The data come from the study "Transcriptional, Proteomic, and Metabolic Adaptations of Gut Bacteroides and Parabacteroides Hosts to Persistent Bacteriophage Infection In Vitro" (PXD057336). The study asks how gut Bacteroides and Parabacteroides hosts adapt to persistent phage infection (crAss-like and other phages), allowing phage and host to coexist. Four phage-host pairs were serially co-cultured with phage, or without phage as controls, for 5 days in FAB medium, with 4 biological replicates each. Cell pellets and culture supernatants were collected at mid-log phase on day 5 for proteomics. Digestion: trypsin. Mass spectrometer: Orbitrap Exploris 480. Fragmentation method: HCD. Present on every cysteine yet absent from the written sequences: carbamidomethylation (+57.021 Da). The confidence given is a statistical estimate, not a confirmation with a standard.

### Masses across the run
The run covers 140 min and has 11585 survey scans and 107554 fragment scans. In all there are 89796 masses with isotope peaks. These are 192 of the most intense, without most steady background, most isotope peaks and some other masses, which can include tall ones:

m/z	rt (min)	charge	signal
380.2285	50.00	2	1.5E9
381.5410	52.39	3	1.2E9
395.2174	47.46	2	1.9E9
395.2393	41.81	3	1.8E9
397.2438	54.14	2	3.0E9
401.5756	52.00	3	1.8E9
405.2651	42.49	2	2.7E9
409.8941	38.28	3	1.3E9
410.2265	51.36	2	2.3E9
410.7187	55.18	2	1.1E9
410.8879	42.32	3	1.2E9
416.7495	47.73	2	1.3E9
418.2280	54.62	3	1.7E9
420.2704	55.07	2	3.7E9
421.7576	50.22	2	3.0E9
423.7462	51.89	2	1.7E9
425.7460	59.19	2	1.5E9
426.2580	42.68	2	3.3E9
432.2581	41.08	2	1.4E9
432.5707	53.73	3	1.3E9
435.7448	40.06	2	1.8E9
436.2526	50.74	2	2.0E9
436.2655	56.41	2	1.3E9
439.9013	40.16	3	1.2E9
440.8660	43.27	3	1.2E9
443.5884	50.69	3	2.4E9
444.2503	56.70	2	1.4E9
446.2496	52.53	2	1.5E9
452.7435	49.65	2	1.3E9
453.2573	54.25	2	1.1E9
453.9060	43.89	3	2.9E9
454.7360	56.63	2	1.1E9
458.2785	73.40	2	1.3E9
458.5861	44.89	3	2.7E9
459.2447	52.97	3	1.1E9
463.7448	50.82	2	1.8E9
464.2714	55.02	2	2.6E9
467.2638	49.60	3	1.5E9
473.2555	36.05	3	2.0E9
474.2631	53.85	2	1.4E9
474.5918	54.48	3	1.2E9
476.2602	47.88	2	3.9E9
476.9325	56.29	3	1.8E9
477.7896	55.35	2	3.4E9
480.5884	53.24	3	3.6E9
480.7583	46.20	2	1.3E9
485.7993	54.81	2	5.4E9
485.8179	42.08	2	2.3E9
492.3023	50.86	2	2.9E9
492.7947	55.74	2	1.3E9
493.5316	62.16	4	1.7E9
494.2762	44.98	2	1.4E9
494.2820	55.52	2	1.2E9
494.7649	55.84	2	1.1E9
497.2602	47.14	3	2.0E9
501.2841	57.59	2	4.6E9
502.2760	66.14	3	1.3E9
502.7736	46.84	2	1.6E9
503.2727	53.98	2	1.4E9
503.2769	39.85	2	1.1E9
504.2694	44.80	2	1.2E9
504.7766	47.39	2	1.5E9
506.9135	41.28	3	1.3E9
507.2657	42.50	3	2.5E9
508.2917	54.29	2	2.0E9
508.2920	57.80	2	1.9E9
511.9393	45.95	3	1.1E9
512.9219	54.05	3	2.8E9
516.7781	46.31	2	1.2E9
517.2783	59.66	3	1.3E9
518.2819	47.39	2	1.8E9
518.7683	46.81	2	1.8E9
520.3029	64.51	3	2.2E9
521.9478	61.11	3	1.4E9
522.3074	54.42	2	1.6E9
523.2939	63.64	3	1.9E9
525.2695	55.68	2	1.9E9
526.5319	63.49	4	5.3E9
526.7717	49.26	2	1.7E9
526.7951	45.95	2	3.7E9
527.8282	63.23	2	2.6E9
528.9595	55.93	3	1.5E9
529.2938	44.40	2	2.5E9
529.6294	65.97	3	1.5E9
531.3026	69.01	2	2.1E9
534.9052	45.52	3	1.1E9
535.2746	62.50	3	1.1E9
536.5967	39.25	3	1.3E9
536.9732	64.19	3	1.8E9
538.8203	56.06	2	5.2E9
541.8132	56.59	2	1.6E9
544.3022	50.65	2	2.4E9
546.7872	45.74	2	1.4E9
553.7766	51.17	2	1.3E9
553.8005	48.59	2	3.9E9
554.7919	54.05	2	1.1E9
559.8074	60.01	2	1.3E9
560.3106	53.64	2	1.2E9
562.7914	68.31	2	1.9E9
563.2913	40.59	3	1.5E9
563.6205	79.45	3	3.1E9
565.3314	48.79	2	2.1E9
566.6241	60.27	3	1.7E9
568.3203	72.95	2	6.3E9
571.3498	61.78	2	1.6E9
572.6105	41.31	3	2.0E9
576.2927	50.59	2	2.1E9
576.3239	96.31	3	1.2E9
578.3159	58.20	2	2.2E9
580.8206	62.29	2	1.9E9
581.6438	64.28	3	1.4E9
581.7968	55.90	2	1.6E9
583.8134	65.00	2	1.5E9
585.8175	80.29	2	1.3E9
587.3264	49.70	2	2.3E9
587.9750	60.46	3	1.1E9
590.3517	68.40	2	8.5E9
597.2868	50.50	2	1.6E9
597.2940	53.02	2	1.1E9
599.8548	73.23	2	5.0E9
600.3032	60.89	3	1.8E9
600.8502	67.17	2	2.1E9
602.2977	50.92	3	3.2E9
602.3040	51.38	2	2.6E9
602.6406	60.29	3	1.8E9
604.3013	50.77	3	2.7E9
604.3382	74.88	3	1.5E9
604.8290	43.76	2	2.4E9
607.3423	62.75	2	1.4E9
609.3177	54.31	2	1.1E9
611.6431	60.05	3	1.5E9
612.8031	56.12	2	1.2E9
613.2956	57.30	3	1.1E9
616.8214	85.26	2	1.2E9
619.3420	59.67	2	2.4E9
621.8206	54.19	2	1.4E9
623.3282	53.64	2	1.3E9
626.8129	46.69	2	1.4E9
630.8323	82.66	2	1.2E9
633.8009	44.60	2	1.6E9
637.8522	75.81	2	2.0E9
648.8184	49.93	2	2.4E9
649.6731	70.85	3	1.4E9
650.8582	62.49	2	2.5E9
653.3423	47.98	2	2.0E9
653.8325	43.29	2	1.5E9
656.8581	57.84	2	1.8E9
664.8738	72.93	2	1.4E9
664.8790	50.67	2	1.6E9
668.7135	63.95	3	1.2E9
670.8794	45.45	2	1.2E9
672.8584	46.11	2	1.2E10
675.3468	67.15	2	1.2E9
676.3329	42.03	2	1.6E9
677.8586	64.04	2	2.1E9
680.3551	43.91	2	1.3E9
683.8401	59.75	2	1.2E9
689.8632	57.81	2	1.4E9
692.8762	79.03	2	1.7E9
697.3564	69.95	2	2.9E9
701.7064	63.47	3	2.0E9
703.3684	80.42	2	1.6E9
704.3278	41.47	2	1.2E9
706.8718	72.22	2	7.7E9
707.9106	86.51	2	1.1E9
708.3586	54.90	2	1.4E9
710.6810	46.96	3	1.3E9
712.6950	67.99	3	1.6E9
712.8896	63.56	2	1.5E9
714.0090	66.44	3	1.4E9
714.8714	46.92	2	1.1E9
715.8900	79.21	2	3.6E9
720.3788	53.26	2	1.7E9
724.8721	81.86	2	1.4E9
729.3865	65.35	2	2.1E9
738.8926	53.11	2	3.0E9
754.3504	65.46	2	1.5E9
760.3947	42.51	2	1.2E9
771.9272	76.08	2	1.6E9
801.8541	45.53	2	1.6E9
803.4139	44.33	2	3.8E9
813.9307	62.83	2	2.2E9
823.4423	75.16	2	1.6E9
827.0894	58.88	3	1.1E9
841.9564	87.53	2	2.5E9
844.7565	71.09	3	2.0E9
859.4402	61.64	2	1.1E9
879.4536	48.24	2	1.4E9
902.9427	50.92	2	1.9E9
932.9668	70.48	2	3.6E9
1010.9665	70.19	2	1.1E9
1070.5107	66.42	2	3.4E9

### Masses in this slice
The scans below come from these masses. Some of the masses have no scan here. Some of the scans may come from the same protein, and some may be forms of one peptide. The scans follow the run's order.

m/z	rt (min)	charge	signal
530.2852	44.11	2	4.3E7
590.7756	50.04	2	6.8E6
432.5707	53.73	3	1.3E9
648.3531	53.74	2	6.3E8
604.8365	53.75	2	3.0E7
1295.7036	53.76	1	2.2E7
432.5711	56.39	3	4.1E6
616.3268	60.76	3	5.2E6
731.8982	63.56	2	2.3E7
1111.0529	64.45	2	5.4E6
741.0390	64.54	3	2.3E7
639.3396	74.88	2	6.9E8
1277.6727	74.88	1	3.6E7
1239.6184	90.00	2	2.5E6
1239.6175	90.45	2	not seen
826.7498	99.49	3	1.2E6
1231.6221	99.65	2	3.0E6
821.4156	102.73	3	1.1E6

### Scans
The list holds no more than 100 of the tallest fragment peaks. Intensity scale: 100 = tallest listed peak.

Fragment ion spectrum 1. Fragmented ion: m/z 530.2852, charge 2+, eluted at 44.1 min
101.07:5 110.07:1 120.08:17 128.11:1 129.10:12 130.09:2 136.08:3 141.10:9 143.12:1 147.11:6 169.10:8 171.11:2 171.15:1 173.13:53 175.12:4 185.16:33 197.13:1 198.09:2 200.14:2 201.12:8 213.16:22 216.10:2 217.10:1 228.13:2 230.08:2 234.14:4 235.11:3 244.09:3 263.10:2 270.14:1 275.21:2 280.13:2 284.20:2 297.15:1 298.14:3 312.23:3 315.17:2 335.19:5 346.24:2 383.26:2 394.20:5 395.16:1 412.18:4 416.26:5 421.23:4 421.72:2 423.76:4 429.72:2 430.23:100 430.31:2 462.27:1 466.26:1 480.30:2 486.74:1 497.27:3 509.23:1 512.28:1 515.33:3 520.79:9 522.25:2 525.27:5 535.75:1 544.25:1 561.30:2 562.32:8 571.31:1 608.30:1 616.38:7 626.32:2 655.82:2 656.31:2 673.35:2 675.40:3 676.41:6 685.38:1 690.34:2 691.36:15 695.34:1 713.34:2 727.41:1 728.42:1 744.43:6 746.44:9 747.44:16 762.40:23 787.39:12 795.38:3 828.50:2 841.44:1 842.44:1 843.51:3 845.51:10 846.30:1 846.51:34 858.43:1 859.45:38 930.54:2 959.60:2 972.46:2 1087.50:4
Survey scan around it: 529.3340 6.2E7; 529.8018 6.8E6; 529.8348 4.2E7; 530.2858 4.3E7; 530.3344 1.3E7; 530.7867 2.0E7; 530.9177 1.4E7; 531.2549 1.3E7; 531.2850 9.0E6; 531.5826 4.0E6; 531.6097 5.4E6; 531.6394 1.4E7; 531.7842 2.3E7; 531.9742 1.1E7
Putative IDs: {"SIPAENITSK": "confident"}
Protein: ROK family protein (DWX27_13795, A0A3E4KXF6, Bacteroides intestinalis)
Labelled peaks: y1 +K 147.11 | y2 +S 234.14 | y3 +T 335.19 | y5 +NI 562.32 | y6 +E 691.36 | y7 +A 762.40 | y8 +P 859.45 | y8++ 430.23 | b2 +SI 201.12 | y1-H2O 129.10 | y1-NH3 130.09 | y6-H2O 673.35 | y8-H2O 841.44 | y8-H2O++ 421.23 | y8-NH3++ 421.72 | a2 173.13 | internal-PA-CO 141.10 | internal-PA 169.10 | internal-NI-CO 200.14 | internal-EN-CO 216.10 | internal-NI 228.13 | internal-EN 244.09 | internal-PAE-H2O 280.13 | internal-PAE 298.14 | internal-PAEN 412.18 | internal-PAENI 525.27
Looks chimeric with: VIVAITDAKK, 2+, precursor 529.33. Ions: b2 213.16 | y2 275.21 | b3 312.23 | y3 346.24 | b4 383.26 | y6 675.40 | y7 746.44 | y8 845.51

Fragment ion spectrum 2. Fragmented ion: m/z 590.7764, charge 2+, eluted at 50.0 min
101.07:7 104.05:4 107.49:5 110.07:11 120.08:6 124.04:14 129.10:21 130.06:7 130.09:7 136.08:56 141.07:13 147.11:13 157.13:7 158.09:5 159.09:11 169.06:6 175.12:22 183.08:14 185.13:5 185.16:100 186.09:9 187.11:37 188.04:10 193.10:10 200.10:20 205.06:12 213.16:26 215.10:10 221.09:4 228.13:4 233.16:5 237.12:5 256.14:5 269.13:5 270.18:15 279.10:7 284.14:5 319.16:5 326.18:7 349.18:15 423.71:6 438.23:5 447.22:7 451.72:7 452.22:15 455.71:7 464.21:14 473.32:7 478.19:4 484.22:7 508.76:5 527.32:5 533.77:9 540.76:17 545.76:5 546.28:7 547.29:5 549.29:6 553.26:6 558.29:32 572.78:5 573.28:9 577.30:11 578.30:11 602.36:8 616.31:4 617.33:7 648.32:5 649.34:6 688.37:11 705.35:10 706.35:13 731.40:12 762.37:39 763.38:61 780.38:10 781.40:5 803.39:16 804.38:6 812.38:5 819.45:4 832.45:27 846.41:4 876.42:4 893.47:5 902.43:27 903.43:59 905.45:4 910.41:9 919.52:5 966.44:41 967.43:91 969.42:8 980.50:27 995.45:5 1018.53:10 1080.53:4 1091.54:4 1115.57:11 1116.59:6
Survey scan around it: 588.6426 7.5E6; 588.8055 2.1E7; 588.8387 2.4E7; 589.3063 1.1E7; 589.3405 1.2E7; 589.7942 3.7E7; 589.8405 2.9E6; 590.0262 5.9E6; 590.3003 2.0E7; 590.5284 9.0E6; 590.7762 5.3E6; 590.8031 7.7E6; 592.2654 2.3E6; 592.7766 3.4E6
Putative IDs: {"DVYDAAVQGDK": "confident"}
Protein: ROK family protein (DWX27_13795, A0A3E4KXF6, Bacteroides intestinalis)
Labelled peaks: y1 +K 147.11 | y3 +GD 319.16 | y4 +Q 447.22 | y5 +V 546.28 | y6 +A 617.33 | y7 +A 688.37 | y8 +D 803.39 | y9 +Y 966.44 | b2 +DV 215.10 | y1-H2O 129.10 | y1-NH3 130.09 | a2 187.11 | immonium Q 101.07 | immonium Y 136.08
Looks chimeric with: VIGM[Oxidation]GGALDSSR, 2+, precursor 589.79. Ions: y1 175.12 | b2 213.16 | b3 270.18 | y3 349.18 | y4 464.21 | y5 577.30 | y6 648.32 | y7 705.35 | y8 762.37

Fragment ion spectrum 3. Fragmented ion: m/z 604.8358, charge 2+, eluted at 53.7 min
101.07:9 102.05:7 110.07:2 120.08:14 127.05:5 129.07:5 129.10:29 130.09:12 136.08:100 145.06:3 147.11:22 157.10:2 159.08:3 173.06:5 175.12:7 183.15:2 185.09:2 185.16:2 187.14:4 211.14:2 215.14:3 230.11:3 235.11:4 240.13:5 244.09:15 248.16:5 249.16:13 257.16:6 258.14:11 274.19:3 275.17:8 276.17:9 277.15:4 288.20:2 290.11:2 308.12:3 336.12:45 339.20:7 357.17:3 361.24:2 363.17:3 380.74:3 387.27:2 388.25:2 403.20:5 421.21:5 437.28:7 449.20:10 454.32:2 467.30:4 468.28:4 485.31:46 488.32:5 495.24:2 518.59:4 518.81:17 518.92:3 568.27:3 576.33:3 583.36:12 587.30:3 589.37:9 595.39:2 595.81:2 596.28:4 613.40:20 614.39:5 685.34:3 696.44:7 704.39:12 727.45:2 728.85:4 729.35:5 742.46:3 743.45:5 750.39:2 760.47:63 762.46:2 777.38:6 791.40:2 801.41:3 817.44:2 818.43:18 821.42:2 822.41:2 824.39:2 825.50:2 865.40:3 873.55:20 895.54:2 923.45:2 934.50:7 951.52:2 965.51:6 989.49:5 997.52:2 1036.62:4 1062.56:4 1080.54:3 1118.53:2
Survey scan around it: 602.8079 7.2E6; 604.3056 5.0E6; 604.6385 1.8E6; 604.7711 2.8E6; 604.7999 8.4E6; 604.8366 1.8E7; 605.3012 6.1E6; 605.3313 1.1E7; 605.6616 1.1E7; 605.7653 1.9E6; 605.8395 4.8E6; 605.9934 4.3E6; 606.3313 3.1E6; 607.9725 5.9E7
Putative IDs: {"GDYIFKPIQK": "confident"}
Protein: ROK family protein (DWX27_13795, A0A3E4KXF6, Bacteroides intestinalis)
Labelled peaks: y1 +K 147.11 | y2 +Q 275.17 | y3 +I 388.25 | y4 +P 485.31 | y5 +K 613.40 | y6 +F 760.47 | y6++ 380.74 | y7 +I 873.55 | y7++ 437.28 | y8 +Y 1036.62 | y8++ 518.81 | y9++ +D 576.33 | b2 +GD 173.06 | b3 +Y 336.12 | b4 +I 449.20 | b7 +FKP 821.42 | b8 +I 934.50 | b9 +Q 1062.56 | y1-H2O 129.10 | y1-NH3 130.09 | y2-H2O 257.16 | y2-NH3 258.14 | y4-H2O 467.30 | y4-NH3 468.28 | a2 145.06 | a3 308.12 | a4 421.21 | internal-PI-CO 183.15 | internal-PI 211.14 | internal-FK 276.17 | immonium Q 101.07 | immonium F 120.08 | immonium Y 136.08

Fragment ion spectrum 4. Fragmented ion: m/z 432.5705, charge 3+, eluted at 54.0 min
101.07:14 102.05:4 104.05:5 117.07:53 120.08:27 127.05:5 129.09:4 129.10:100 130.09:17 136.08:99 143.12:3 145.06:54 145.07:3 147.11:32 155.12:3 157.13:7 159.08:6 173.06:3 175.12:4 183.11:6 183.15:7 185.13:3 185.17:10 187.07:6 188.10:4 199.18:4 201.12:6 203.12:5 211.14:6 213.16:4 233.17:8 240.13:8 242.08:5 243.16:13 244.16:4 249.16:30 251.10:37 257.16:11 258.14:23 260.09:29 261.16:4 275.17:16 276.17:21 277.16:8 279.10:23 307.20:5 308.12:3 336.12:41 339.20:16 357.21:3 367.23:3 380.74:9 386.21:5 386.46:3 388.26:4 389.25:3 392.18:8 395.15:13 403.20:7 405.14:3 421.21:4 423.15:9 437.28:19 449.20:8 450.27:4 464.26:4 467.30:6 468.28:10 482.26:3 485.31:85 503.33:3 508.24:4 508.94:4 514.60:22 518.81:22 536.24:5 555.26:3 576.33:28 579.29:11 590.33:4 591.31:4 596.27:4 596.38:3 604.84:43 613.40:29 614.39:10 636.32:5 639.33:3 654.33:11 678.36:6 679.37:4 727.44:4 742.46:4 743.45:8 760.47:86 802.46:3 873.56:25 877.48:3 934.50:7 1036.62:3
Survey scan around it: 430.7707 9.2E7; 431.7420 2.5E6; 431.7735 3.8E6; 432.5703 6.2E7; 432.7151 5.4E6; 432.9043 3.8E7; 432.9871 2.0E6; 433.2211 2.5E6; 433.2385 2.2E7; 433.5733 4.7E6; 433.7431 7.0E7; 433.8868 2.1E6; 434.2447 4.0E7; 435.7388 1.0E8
Against scan 3, this peptide measures about 87.03 Da heavier. The two peak together, so the shorter may have broken off the longer in the ion source. Recurring here: scan 3's y5, y6, y6++, y7, y7++, y8, y8++ and y9++. Shifted by that mass: that scan's b2 to 260.09 (b3 here), b3 to 423.15 (b4 here), b4 to 536.24 (b5 here).
Putative IDs: {"SGDYIFKPIQK": "confident"}
Protein: ROK family protein (DWX27_13795, A0A3E4KXF6, Bacteroides intestinalis)
Labelled peaks: y1 +K 147.11 | y2 +Q 275.17 | y3 +I 388.26 | y4 +P 485.31 | y4++ 243.16 | y5 +K 613.40 | y5++ 307.20 | y6 +F 760.47 | y6++ 380.74 | y7 +I 873.56 | y7++ 437.28 | y8 +Y 1036.62 | y8++ 518.81 | y9++ +D 576.33 | y10++ +G 604.84 | b2 +SG 145.06 | b3 +D 260.09 | b4 +Y 423.15 | b5 +I 536.24 | y1-H2O 129.10 | y1-NH3 130.09 | y2-H2O 257.16 | y2-NH3 258.14 | y4-H2O 467.30 | y4-NH3 468.28 | y5-NH3 596.38 | b2-H2O 127.05 | b3-H2O 242.08 | b4-H2O 405.14 | a2 117.07 | a4 395.15 | internal-GD 173.06 | internal-PI-CO 183.15 | internal-PI 211.14 | internal-IF-CO 233.17 | internal-YI-CO 249.16 | internal-DY-CO 251.10 | internal-IF 261.16 | internal-FK 276.17 | internal-YI 277.16 | internal-DY 279.10 | internal-GDY 336.12 | internal-PIQ 339.20 | internal-IFK 389.25 | internal-DYI 392.18 | internal-GDYI 449.20 | immonium Q 101.07 | immonium F 120.08 | immonium Y 136.08

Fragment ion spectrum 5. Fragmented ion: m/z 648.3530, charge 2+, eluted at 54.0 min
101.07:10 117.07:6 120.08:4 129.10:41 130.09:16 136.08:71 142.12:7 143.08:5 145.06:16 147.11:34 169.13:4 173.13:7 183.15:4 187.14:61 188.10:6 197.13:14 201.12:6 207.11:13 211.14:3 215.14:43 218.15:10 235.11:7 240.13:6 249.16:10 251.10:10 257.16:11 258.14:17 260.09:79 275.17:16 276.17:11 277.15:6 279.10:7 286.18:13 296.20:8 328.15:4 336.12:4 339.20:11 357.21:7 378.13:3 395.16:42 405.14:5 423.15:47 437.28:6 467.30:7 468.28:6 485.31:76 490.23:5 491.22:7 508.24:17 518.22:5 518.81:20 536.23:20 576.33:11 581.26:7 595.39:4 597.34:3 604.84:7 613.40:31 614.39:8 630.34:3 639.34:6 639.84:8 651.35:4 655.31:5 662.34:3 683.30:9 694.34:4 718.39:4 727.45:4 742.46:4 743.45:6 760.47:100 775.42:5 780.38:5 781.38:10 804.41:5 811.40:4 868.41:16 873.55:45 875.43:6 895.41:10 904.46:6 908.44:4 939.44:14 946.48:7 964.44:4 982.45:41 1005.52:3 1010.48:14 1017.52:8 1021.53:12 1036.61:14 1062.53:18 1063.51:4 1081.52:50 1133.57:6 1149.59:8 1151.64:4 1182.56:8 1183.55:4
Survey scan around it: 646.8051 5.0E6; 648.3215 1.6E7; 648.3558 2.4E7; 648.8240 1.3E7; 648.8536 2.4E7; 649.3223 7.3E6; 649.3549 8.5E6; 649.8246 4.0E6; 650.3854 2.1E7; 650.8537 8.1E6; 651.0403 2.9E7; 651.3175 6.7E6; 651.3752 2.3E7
The same neutral mass as scan 4, at another charge and at about the same time. The peaks in common include that scan's y5, y6, y7, y7++, y8, y8++, y9++ and y10++.
Putative IDs: {"SGDYIFKPIQK": "confident"}
Protein: ROK family protein (DWX27_13795, A0A3E4KXF6, Bacteroides intestinalis)
Labelled peaks: y1 +K 147.11 | y2 +Q 275.17 | y4 +PI 485.31 | y5 +K 613.40 | y6 +F 760.47 | y7 +I 873.55 | y7++ 437.28 | y8 +Y 1036.61 | y8++ 518.81 | y9 +D 1151.64 | y9++ 576.33 | y10++ +G 604.84 | b2 +SG 145.06 | b3 +D 260.09 | b4 +Y 423.15 | b5 +I 536.23 | b6 +F 683.30 | b7 +K 811.40 | b8 +P 908.44 | b9 +I 1021.53 | b10 +Q 1149.59 | y1-H2O 129.10 | y1-NH3 130.09 | y2-H2O 257.16 | y2-NH3 258.14 | y4-H2O 467.30 | y4-NH3 468.28 | y6-NH3 743.45 | b4-H2O 405.14 | b5-H2O 518.22 | a2 117.07 | a4 395.16 | a5 508.24 | a6 655.31 | prec-H2O++ 639.34 | prec-NH3++ 639.84 | internal-PI-CO 183.15 | internal-PI 211.14 | internal-YI-CO 249.16 | internal-DY-CO 251.10 | internal-FK 276.17 | internal-YI 277.15 | internal-DY 279.10 | internal-GDY 336.12 | internal-PIQ 339.20 | immonium Q 101.07 | immonium F 120.08 | immonium Y 136.08
Looks chimeric with: TLAAASSLGM[Oxidation]TEK, 2+, precursor 648.33. Ions: b2 215.14 | b3 286.18 | b4 357.21 | y5 581.26 | y6 694.34 | y7 781.38 | y8 868.41 | y9 939.44 | y10 1010.48 | y11 1081.52

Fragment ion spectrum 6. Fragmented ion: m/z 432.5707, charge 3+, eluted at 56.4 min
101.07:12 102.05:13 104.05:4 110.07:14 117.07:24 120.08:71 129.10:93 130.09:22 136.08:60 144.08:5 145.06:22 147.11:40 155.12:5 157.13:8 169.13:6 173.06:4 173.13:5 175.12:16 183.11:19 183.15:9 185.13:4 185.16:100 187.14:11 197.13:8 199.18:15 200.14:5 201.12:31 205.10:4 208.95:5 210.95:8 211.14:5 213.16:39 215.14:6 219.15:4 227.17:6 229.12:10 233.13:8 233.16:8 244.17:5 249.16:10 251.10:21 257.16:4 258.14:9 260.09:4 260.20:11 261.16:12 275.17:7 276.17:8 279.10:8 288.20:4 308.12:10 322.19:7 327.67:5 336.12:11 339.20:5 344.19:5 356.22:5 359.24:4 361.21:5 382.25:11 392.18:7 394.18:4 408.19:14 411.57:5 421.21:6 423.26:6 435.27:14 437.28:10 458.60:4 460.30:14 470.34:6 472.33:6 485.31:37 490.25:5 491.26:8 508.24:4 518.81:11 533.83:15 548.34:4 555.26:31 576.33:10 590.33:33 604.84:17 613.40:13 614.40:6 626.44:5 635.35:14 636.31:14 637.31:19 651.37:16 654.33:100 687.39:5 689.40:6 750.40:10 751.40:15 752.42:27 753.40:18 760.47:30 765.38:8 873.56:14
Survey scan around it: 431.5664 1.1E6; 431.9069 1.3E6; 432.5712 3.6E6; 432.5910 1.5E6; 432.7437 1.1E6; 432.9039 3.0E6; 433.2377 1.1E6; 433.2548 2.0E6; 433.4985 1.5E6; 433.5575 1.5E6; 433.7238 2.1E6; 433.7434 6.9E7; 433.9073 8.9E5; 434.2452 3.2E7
The same precursor as scan 4, but 2 min later. Shared peaks include that scan's y4, y5, y6, y7, y7++, y8++, y9++ and y10++.
Putative IDs: {"SGDYIFKPIQK": "confident"}
Protein: ROK family protein (DWX27_13795, A0A3E4KXF6, Bacteroides intestinalis)
Labelled peaks: y1 +K 147.11 | y2 +Q 275.17 | y4 +PI 485.31 | y5 +K 613.40 | y6 +F 760.47 | y7 +I 873.56 | y7++ 437.28 | y8++ +Y 518.81 | y9++ +D 576.33 | y10++ +G 604.84 | b2 +SG 145.06 | b3 +D 260.09 | y1-H2O 129.10 | y1-NH3 130.09 | y2-H2O 257.16 | y2-NH3 258.14 | a2 117.07 | internal-GDY 336.12 | internal-PIQ 339.20 | internal-DYI 392.18 | immonium Q 101.07 | immonium F 120.08 | immonium Y 136.08

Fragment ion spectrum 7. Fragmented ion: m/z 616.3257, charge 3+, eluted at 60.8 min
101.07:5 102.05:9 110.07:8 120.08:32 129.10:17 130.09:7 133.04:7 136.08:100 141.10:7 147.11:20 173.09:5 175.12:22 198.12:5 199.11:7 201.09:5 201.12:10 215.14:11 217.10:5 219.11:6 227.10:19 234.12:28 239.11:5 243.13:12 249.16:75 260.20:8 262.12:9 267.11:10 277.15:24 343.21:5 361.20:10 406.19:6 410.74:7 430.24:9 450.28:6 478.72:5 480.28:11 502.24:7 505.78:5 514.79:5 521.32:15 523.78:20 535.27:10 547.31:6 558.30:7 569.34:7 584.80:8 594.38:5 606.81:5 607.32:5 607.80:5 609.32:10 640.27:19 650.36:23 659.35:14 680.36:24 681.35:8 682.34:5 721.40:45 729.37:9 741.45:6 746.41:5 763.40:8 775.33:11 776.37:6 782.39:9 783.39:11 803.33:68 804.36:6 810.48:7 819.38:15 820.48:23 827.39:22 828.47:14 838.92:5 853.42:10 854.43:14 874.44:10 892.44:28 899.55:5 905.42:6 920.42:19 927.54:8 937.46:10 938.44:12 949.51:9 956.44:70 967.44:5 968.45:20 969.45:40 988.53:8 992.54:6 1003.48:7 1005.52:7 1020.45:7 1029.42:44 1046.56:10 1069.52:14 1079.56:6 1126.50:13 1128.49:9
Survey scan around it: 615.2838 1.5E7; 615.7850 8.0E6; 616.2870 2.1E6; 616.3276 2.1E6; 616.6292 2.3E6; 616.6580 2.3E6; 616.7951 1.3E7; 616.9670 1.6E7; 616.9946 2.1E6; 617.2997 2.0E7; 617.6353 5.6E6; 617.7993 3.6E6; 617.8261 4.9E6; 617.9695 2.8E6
Putative IDs: {"GLRPGLFSVTCTQSPAR": "fairly confident"}
Protein: Gingipain domain-containing protein (DWZ32_04105, A0AB37MD01, Bacteroides intestinalis)
Labelled peaks: y1 +R 175.12 | y3 +PA 343.21 | y4 +S 430.24 | y5 +Q 558.30 | y6 +T 659.35 | y7 +C 819.38 | y8 +T 920.42 | y15++ 838.92 | b6 594.38 | b7 +F 741.45 | b8 +S 828.47 | b9 +V 927.54 | b10++ +T 514.79 | a9 899.55 | immonium Q 101.07 | immonium F 120.08 | immonium C(cam) 133.04
Looks chimeric with: YLEM[Oxidation]AEGYIK, 2+, precursor 616.80. Ions: y1 147.11 | y2 260.20 | b2 277.15 | y4 480.28 | y5 609.32 | y6 680.36 | y7 827.39 | y8 956.44 | y9 1069.52

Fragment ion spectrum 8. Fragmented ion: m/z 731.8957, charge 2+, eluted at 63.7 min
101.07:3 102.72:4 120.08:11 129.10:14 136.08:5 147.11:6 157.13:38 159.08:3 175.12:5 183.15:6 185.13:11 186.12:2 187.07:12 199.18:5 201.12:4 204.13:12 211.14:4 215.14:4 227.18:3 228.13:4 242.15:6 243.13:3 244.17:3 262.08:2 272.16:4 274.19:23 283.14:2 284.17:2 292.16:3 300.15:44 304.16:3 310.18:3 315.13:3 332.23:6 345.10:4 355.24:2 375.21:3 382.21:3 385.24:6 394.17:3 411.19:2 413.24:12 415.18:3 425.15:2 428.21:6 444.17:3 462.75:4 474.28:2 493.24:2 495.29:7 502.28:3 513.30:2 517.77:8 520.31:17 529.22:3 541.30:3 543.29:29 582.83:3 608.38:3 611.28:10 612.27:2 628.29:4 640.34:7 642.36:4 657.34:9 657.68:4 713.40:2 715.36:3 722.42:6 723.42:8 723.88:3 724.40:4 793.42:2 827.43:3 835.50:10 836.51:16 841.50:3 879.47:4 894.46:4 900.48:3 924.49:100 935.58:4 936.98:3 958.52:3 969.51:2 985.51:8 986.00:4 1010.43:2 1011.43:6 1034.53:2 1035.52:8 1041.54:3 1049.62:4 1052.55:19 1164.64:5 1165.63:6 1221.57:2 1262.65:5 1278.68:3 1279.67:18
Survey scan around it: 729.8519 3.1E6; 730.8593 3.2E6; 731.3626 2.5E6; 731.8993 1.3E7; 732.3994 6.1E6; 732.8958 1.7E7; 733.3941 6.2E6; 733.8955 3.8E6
Putative IDs: {"AIDDNVLNIYKGK": "confident"}
Protein: ROK family protein (DWX27_13795, A0A3E4KXF6, Bacteroides intestinalis)
Labelled peaks: y1 +K 147.11 | y2 +G 204.13 | y3 +K 332.23 | y4 +Y 495.29 | y5 +I 608.38 | y6 +N 722.42 | y7 +L 835.50 | b2 +AI 185.13 | b3 +D 300.15 | b4 +D 415.18 | b6 +NV 628.29 | y1-H2O 129.10 | y2-H2O 186.12 | a2 157.13 | a3 272.16 | internal-DDN 345.10 | internal-DDNV 444.17 | immonium Y 136.08
Looks chimeric with: GELIQPNAVPGDVR, 2+, precursor 732.89. Ions: y1 175.12 | b2 187.07 | y2 274.19 | b4 413.24 | b5 541.30 | y5 543.29 | y6 642.36 | y7 713.40 | y8 827.43 | y9 924.49 | y10 1052.55 | y11 1165.63

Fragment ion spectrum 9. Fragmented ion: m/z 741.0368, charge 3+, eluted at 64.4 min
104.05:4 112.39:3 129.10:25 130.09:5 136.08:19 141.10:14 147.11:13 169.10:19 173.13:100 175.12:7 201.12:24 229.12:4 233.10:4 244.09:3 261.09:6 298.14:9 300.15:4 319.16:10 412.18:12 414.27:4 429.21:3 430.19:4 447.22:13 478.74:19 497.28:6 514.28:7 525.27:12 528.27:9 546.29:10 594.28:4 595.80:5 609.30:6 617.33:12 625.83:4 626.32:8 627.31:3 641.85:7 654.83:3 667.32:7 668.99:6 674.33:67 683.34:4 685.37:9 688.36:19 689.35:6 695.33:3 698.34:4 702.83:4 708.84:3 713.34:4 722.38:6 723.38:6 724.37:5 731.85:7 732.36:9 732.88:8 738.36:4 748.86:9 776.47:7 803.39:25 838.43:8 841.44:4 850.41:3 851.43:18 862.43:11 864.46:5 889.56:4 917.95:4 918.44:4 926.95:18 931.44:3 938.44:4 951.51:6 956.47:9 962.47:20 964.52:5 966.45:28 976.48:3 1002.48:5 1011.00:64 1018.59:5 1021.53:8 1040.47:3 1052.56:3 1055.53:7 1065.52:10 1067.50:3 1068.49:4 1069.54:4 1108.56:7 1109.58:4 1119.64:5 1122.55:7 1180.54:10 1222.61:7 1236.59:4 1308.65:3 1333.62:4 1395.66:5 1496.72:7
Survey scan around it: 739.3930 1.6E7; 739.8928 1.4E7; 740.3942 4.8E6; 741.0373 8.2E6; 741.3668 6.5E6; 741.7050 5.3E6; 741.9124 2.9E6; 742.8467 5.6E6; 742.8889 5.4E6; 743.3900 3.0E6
Compared with scan 2, this peptide measures about 1040.55 Da heavier. Recurring here: that scan's y1, y3, y4, y5, y6, y7, y8 and y9.
Putative IDs: {"SIPAENITSKDVYDAAVQGDK": "confident"}
Protein: ROK family protein (DWX27_13795, A0A3E4KXF6, Bacteroides intestinalis)
Labelled peaks: y1 +K 147.11 | y3 +GD 319.16 | y4 +Q 447.22 | y5 +V 546.29 | y6 +A 617.33 | y7 +A 688.36 | y8 +D 803.39 | y9 +Y 966.45 | y10 +V 1065.52 | y11 +D 1180.54 | y12 +K 1308.65 | y12++ 654.83 | y13 +S 1395.66 | y13++ 698.34 | y14 +T 1496.72 | y14++ 748.86 | y16++ +NI 862.43 | y17++ +E 926.95 | y18++ +A 962.47 | y19++ +P 1011.00 | y19+++ 674.33 | b2 +SI 201.12 | y1-H2O 129.10 | y1-NH3 130.09 | y4-H2O 429.21 | y5-H2O 528.27 | y17-H2O++ 917.95 | y17-NH3++ 918.44 | y19-NH3++ 1002.48 | b6-H2O 594.28 | a2 173.13 | internal-PA-CO 141.10 | internal-PA 169.10 | internal-EN 244.09 | internal-PAE 298.14 | internal-PAEN 412.18 | internal-PAENI 525.27 | immonium Y 136.08
Looks chimeric with: ISYTEISKFPAVK, 2+, precursor 741.91. Ions: y4 414.27 | y7 776.47 | y9 1018.59 | y10 1119.64

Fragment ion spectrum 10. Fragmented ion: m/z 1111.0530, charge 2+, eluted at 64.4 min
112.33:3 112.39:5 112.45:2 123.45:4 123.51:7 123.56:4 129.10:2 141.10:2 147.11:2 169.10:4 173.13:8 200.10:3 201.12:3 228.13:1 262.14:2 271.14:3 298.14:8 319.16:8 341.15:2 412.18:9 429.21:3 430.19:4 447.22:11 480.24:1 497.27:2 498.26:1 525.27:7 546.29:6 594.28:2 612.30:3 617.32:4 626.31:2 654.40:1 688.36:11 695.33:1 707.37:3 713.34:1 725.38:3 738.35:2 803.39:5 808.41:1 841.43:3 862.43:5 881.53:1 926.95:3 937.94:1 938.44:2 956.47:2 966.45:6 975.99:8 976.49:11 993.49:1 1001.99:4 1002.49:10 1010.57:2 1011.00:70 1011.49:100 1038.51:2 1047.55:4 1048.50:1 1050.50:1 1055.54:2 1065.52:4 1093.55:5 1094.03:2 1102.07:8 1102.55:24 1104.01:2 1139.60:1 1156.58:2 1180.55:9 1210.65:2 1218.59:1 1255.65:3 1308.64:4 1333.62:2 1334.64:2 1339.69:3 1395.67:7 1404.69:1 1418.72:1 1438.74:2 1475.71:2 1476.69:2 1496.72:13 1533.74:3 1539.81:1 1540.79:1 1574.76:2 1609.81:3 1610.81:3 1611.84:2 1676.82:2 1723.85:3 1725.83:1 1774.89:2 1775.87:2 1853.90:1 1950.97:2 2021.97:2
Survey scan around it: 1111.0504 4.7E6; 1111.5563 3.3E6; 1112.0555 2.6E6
The same neutral mass as scan 9, in a different charge state and at about the same time. Recurring here: scan 9's y10, y11, y12, y13, y14, y16++, y17++ and y19++.
Putative IDs: {"SIPAENITSKDVYDAAVQGDK": "confident"}
Protein: ROK family protein (DWX27_13795, A0A3E4KXF6, Bacteroides intestinalis)
Labelled peaks: y1 +K 147.11 | y2 +D 262.14 | y3 +G 319.16 | y4 +Q 447.22 | y5 +V 546.29 | y6 +A 617.32 | y7 +A 688.36 | y8 +D 803.39 | y9 +Y 966.45 | y10 +V 1065.52 | y11 +D 1180.55 | y12 +K 1308.64 | y13 +S 1395.67 | y14 +T 1496.72 | y15 +I 1609.81 | y16 +N 1723.85 | y16++ 862.43 | y17++ +E 926.95 | y19++ +PA 1011.00 | b2 +SI 201.12 | b5 +PAE 498.26 | b6 +N 612.30 | b7 +I 725.38 | b11 1156.58 | b12 +V 1255.65 | b13 +Y 1418.72 | b14 +D 1533.74 | b17 +AAV 1774.89 | y1-H2O 129.10 | y4-H2O 429.21 | y4-NH3 430.19 | y10-NH3 1048.50 | y19-H2O++ 1001.99 | y19-NH3++ 1002.49 | b5-H2O 480.24 | b6-H2O 594.28 | b7-H2O 707.37 | b8-H2O 808.41 | a2 173.13 | internal-PA-CO 141.10 | internal-PA 169.10 | internal-NI 228.13 | internal-PAE 298.14 | internal-PAEN 412.18 | internal-PAENI 525.27 | internal-PAENIT 626.31 | y19++ 13C 1011.49 | y15 13C 1610.81

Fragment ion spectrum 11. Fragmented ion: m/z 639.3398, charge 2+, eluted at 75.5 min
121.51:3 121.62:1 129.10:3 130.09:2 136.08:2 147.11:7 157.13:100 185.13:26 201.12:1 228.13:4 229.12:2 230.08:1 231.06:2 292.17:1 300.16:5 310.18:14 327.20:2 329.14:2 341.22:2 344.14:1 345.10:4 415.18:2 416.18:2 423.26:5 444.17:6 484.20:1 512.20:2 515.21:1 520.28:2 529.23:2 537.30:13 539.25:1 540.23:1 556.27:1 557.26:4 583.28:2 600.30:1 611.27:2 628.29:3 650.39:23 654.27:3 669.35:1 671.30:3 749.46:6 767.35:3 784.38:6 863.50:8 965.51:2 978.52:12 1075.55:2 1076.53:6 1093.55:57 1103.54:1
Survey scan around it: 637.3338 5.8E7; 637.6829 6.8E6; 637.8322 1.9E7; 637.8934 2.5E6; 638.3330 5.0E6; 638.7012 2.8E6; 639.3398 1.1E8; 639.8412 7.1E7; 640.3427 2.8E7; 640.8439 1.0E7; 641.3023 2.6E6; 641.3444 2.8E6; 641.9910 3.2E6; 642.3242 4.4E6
Against scan 8, this peptide measures about 185.11 Da lighter. The peaks in common include that scan's b2, b3, b4, b6 and y1. Shifted by that mass: scan 8's y4 to 310.18 (y2 here), y5 to 423.26 (y3 here), y6 to 537.30 (y4 here), y7 to 650.39 (y5 here).
Putative IDs: {"AIDDNVLNIYK": "confident"}
Protein: ROK family protein (DWX27_13795, A0A3E4KXF6, Bacteroides intestinalis)
Labelled peaks: y1 +K 147.11 | y2 +Y 310.18 | y3 +I 423.26 | y4 +N 537.30 | y5 +L 650.39 | y6 +V 749.46 | y7 +N 863.50 | y8 +D 978.52 | y9 +D 1093.55 | b2 +AI 185.13 | b3 +D 300.16 | b4 +D 415.18 | b6 +NV 628.29 | y1-H2O 129.10 | y1-NH3 130.09 | y2-H2O 292.17 | y4-NH3 520.28 | y9-H2O 1075.55 | y9-NH3 1076.53 | b5-NH3 512.20 | b6-NH3 611.27 | a2 157.13 | a6 600.30 | internal-ID-CO 201.12 | internal-LN 228.13 | internal-ID 229.12 | internal-DN 230.08 | internal-DD 231.06 | internal-NVL 327.20 | internal-DNV 329.14 | internal-LNI 341.22 | internal-IDD 344.14 | internal-DDN 345.10 | internal-DDNV 444.17 | immonium Y 136.08

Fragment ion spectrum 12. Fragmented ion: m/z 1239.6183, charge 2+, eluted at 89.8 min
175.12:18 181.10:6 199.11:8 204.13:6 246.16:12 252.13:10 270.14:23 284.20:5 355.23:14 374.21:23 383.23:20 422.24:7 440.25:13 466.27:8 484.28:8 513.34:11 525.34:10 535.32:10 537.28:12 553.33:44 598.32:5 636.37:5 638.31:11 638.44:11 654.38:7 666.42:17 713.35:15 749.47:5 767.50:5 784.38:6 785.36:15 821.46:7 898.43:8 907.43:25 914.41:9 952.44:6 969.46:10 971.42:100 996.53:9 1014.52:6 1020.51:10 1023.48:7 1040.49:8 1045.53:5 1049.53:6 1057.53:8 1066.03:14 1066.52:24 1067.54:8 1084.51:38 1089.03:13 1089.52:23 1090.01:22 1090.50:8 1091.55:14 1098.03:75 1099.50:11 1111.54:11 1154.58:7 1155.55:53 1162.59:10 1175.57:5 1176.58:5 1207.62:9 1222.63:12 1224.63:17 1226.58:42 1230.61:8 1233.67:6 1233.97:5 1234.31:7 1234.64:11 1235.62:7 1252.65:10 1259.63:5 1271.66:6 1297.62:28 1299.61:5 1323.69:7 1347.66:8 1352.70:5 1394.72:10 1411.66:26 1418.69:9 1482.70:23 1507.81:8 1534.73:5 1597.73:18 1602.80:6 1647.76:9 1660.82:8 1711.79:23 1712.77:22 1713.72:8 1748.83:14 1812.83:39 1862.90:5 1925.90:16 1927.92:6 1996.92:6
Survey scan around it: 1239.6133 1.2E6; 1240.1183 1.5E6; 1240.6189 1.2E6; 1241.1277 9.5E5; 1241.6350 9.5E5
Putative IDs: {"LGIPTALTNDANAAAIGEM[Oxidation]TYGAAR": "confident"}
Protein: ROK family protein (DWX27_13795, A0A3E4KXF6, Bacteroides intestinalis)
Labelled peaks: y1 +R 175.12 | y2 +A 246.16 | y4 +GA 374.21 | y5 +Y 537.28 | y7 +M[Oxidation]T 785.36 | y8 +E 914.41 | y9 +G 971.42 | y10 +I 1084.51 | y11 +A 1155.55 | y12 +A 1226.58 | y13 +A 1297.62 | y14 +N 1411.66 | y15 +A 1482.70 | y16 +D 1597.73 | y18 +TN 1812.83 | y19 +L 1925.90 | y20 +A 1996.92 | y22++ +PT 1098.03 | b3 +LGI 284.20 | b6 +PTA 553.33 | b7 +L 666.42 | b10 +TND 996.53 | b13 +ANA 1252.65 | b14 +A 1323.69 | b15 +A 1394.72 | b16 +I 1507.81 | y9-CH4SO 907.43 | y10-CH4SO 1020.51 | y11-CH4SO 1091.55 | y12-CH4SO 1162.59 | y14-CH4SO 1347.66 | y15-CH4SO 1418.69 | y17-CH4SO 1647.76 | y21-H2O++ 1040.49 | y22-CH4SO++ 1066.03 | b6-H2O 535.32 | b13-H2O 1234.64 | b13-NH3 1235.62 | a6 525.34 | prec-CH4SO++ 1207.62 | prec-H2O++ 1230.61 | internal-PT-H2O 181.10 | internal-PT 199.11 | internal-PTA-H2O 252.13 | internal-PTA 270.14 | internal-IPTA 383.23 | internal-PTALT 484.28 | internal-PTALTN 598.32 | y22-CH4SO++ 13C 1066.52

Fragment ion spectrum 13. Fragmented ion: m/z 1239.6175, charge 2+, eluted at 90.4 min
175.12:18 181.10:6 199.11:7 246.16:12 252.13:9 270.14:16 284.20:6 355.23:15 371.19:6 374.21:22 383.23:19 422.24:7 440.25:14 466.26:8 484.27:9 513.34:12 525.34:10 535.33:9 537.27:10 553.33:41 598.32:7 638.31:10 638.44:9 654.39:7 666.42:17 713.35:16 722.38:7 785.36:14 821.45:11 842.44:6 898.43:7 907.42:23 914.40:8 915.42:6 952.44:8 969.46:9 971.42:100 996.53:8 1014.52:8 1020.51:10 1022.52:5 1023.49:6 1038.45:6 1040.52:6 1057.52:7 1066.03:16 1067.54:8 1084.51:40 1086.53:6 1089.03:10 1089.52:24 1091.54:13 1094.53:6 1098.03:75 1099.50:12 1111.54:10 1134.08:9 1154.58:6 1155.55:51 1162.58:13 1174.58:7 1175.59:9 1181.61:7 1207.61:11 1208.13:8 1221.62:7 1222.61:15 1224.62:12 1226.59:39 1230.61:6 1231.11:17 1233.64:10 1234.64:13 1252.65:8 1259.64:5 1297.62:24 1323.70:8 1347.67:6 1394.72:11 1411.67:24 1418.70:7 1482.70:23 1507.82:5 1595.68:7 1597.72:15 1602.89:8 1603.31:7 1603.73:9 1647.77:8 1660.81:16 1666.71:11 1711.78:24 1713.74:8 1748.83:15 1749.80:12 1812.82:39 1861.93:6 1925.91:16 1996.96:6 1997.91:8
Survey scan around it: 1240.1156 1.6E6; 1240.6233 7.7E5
The same precursor as scan 12. Recurring here: that scan's y13, y14, y15, y16, y18, y19, y20 and y22++.
Putative IDs: {"LGIPTALTNDANAAAIGEM[Oxidation]TYGAAR": "confident"}
Protein: ROK family protein (DWX27_13795, A0A3E4KXF6, Bacteroides intestinalis)
Labelled peaks: y1 +R 175.12 | y2 +A 246.16 | y4 +GA 374.21 | y5 +Y 537.27 | y7 +M[Oxidation]T 785.36 | y8 +E 914.40 | y9 +G 971.42 | y10 +I 1084.51 | y11 +A 1155.55 | y12 +A 1226.59 | y13 +A 1297.62 | y14 +N 1411.67 | y15 +A 1482.70 | y16 +D 1597.72 | y17 +N 1711.78 | y18 +T 1812.82 | y19 +L 1925.91 | y20 +A 1996.96 | y22++ +PT 1098.03 | y23++ +I 1154.58 | b3 +LGI 284.20 | b6 +PTA 553.33 | b7 +L 666.42 | b10 +TND 996.53 | b12 +AN 1181.61 | b13 +A 1252.65 | b14 +A 1323.70 | b15 +A 1394.72 | b16 +I 1507.82 | y9-CH4SO 907.42 | y10-CH4SO 1020.51 | y11-CH4SO 1091.54 | y12-CH4SO 1162.58 | y14-CH4SO 1347.67 | y15-CH4SO 1418.70 | y17-CH4SO 1647.77 | y18-CH4SO 1748.83 | y22-CH4SO++ 1066.03 | y22-H2O++ 1089.03 | y22-NH3++ 1089.52 | y24-NH3++ 1174.58 | b6-H2O 535.33 | b13-H2O 1234.64 | a6 525.34 | prec-H2O++ 1230.61 | prec-NH3++ 1231.11 | internal-PT-H2O 181.10 | internal-PT 199.11 | internal-PTA-H2O 252.13 | internal-PTA 270.14 | internal-AIGE 371.19 | internal-IPTA 383.23 | internal-PTALTN 598.32

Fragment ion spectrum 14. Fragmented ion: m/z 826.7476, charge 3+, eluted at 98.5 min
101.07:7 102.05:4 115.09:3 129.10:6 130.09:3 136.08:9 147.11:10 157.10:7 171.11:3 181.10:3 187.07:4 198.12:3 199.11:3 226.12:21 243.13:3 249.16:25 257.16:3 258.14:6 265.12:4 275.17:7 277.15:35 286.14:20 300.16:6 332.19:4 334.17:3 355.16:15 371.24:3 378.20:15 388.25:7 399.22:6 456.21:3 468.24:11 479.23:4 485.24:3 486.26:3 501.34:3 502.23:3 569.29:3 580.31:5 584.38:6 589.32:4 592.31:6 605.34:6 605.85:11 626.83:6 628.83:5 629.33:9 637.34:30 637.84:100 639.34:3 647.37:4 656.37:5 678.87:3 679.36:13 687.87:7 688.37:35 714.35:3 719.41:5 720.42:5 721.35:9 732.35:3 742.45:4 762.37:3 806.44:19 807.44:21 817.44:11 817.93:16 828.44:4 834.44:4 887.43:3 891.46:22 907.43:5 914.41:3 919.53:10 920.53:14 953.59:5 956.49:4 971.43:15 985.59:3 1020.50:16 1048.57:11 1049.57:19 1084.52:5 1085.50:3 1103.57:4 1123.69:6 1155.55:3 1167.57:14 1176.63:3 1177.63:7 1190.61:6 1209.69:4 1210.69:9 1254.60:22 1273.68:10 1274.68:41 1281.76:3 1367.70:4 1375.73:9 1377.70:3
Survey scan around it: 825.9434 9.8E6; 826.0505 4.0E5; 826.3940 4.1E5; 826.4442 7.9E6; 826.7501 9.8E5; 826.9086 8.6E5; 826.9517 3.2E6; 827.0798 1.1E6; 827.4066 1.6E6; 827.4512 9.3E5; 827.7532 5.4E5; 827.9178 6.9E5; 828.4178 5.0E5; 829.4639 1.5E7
The same neutral mass as scan 13, at another charge, but 8 min later. The peaks in common include that scan's y8, y9, y10 and y11.
Putative IDs: {"LGIPTALTNDANAAAIGEM[Oxidation]TYGAAR": "tentative"}
Protein: ROK family protein (DWX27_13795, A0A3E4KXF6, Bacteroides intestinalis), if the peptide is right
Labelled peaks: y8 914.41 | y9 +G 971.43 | y10 +I 1084.52 | y11 +A 1155.55 | y22+++ 732.35 | b2 +LG 171.11 | y9-CH4SO 907.43 | b11-H2O 1049.57 | b15-NH3 1377.70 | immonium E 102.05 | immonium Y 136.08
Looks chimeric with: VGELSFEGLELM[Oxidation]NAK, 2+, precursor 826.91. Ions: y1 147.11 | b2 157.10 | b3 286.14 | y3 332.19 | b4 399.22 | y4 479.23 | b5 486.26 | y5 592.31 | y6 721.35 | b7 762.37 | y7 834.44 | y8 891.46 | y9 1020.50 | y10 1167.57 | y11 1254.60 | y12 1367.70

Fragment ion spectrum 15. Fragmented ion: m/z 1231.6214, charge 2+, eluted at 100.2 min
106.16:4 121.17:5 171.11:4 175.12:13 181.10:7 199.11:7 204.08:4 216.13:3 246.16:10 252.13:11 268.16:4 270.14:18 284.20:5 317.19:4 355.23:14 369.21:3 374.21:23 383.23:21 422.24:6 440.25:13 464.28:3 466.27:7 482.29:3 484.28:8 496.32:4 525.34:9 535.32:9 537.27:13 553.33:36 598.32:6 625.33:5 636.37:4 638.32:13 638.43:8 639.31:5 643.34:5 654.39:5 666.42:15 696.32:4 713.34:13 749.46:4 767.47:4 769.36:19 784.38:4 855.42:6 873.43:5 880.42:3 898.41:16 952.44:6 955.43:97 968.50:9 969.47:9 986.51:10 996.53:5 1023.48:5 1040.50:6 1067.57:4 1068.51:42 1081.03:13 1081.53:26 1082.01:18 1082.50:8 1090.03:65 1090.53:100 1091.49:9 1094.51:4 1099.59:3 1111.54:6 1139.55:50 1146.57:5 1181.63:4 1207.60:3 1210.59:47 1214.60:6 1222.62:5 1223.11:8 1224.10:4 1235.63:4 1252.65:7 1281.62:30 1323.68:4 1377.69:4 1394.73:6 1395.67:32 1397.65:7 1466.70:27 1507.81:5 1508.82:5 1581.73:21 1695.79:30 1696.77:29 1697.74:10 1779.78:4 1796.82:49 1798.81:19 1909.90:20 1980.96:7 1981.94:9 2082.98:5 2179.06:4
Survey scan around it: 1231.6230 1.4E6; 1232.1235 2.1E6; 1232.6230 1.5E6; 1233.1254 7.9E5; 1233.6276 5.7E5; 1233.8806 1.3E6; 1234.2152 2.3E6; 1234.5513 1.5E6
Relative to scan 13, the neutral mass is about 15.99 Da lighter. Recurring here: that scan's b13, b14, b15, b16, y1, y2, y4 and y5. Moved by the same mass: scan 13's y7 to 769.36, y8 to 898.41, y9 to 955.43, y10 to 1068.51, y11 to 1139.55.
Putative IDs: {"LGIPTALTNDANAAAIGEMTYGAAR": "confident"}
Protein: ROK family protein (DWX27_13795, A0A3E4KXF6, Bacteroides intestinalis)
Labelled peaks: y1 +R 175.12 | y2 +A 246.16 | y3 +A 317.19 | y4 +G 374.21 | y5 +Y 537.27 | y6 +T 638.32 | y7 +M 769.36 | y8 +E 898.41 | y9 +G 955.43 | y10 +I 1068.51 | y11 +A 1139.55 | y12 +A 1210.59 | y13 +A 1281.62 | y14 +N 1395.67 | y15 +A 1466.70 | y16 +D 1581.73 | y17 +N 1695.79 | y18 +T 1796.82 | y19 +L 1909.90 | y20 +A 1980.96 | y22 +PT 2179.06 | y22++ 1090.03 | y23++ +I 1146.57 | b2 +LG 171.11 | b3 +I 284.20 | b5 +PT 482.29 | b6 +A 553.33 | b7 +L 666.42 | b8 +T 767.47 | b10 +ND 996.53 | b11 +A 1067.57 | b12 +N 1181.63 | b13 +A 1252.65 | b14 +A 1323.68 | b15 +A 1394.73 | b16 +I 1507.81 | y18-NH3 1779.78 | b5-H2O 464.28 | b6-H2O 535.32 | b13-NH3 1235.63 | b15-NH3 1377.69 | a6 525.34 | a7 638.43 | prec-H2O++ 1222.62 | prec-NH3++ 1223.11 | internal-PT-H2O 181.10 | internal-PT 199.11 | internal-PTA-H2O 252.13 | internal-GIP 268.16 | internal-PTA 270.14 | internal-GIPT 369.21 | internal-IPTA 383.23 | internal-PTALT 484.28 | internal-PTALTN 598.32 | b16 13C 1508.82

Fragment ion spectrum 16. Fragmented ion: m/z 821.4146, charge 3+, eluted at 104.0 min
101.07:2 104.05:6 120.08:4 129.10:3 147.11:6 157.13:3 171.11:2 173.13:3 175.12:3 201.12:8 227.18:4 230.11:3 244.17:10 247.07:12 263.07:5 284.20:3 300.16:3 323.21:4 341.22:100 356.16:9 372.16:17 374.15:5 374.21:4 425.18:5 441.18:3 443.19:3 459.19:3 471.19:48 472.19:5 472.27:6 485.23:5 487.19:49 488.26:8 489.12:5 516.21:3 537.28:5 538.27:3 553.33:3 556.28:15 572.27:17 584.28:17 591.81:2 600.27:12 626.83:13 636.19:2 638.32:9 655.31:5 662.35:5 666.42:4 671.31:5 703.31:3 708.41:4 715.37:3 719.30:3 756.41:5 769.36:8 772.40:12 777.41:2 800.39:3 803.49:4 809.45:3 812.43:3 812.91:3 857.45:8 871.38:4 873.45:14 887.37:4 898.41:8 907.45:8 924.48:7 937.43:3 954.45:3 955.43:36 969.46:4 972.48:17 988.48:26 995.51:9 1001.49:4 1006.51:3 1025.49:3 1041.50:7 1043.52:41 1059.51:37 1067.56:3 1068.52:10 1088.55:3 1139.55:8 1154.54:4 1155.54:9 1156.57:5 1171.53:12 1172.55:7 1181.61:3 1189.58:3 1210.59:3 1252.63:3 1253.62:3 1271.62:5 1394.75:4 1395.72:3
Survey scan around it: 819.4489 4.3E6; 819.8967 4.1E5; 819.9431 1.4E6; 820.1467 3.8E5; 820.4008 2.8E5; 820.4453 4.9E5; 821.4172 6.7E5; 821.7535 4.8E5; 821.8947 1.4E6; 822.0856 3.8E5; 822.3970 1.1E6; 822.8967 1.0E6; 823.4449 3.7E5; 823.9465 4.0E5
Same neutral mass as scan 15, at another charge, but 4 min later. Shared peaks include that scan's y5, y6, y7, y8, y9, y10, y11 and y12.
Putative IDs: {"LGIPTALTNDANAAAIGEMTYGAAR": "confident"}
Protein: ROK family protein (DWX27_13795, A0A3E4KXF6, Bacteroides intestinalis)
Labelled peaks: y1 +R 175.12 | y4 +GAA 374.21 | y5 +Y 537.28 | y6 +T 638.32 | y7 +M 769.36 | y8 +E 898.41 | y9 +G 955.43 | y10 +I 1068.52 | y11 +A 1139.55 | y12 +A 1210.59 | y21++ 1041.50 | b2 +LG 171.11 | b3 +I 284.20 | b6 +PTA 553.33 | b7 +L 666.42 | b12 1181.61 | y9-H2O 937.43 | immonium M 104.05

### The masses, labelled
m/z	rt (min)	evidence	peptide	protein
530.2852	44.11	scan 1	SIPAENITSK	ROK family protein (A0A3E4KXF6)
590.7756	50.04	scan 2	DVYDAAVQGDK	ROK family protein (A0A3E4KXF6)
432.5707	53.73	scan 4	SGDYIFKPIQK	ROK family protein (A0A3E4KXF6)
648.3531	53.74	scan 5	SGDYIFKPIQK	ROK family protein (A0A3E4KXF6)
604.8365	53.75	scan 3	GDYIFKPIQK	ROK family protein (A0A3E4KXF6)
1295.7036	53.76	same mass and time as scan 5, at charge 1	SGDYIFKPIQK	ROK family protein (A0A3E4KXF6)
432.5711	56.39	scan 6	SGDYIFKPIQK	ROK family protein (A0A3E4KXF6)
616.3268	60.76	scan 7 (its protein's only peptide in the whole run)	GLRPGLFSVTCTQSPAR	Gingipain domain-containing protein (A0AB37MD01) (rests on one peptide)
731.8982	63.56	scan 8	AIDDNVLNIYKGK	ROK family protein (A0A3E4KXF6)
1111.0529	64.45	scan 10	SIPAENITSKDVYDAAVQGDK	ROK family protein (A0A3E4KXF6)
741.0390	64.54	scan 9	SIPAENITSKDVYDAAVQGDK	ROK family protein (A0A3E4KXF6)
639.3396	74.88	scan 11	AIDDNVLNIYK	ROK family protein (A0A3E4KXF6)
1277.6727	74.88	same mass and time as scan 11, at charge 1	AIDDNVLNIYK	ROK family protein (A0A3E4KXF6)
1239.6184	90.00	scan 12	LGIPTALTNDANAAAIGEM[Oxidation]TYGAAR	ROK family protein (A0A3E4KXF6)
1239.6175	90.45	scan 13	LGIPTALTNDANAAAIGEM[Oxidation]TYGAAR	ROK family protein (A0A3E4KXF6)
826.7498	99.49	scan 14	LGIPTALTNDANAAAIGEM[Oxidation]TYGAAR (uncertain)	ROK family protein (A0A3E4KXF6), if the peptide is right
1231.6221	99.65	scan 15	LGIPTALTNDANAAAIGEMTYGAAR	ROK family protein (A0A3E4KXF6)
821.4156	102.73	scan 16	LGIPTALTNDANAAAIGEMTYGAAR	ROK family protein (A0A3E4KXF6)

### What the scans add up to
- Scans 1, 2, 3, 4, 5, 6, 8, 9, 10, 11, 12, 13, 15 and 16: 8 peptides of ROK family protein (DWX27_13795, A0A3E4KXF6, Bacteroides intestinalis). These scans cover residues 108-132, 216-236 and 274-297 of its 326 residues. Scan 14 may belong here too.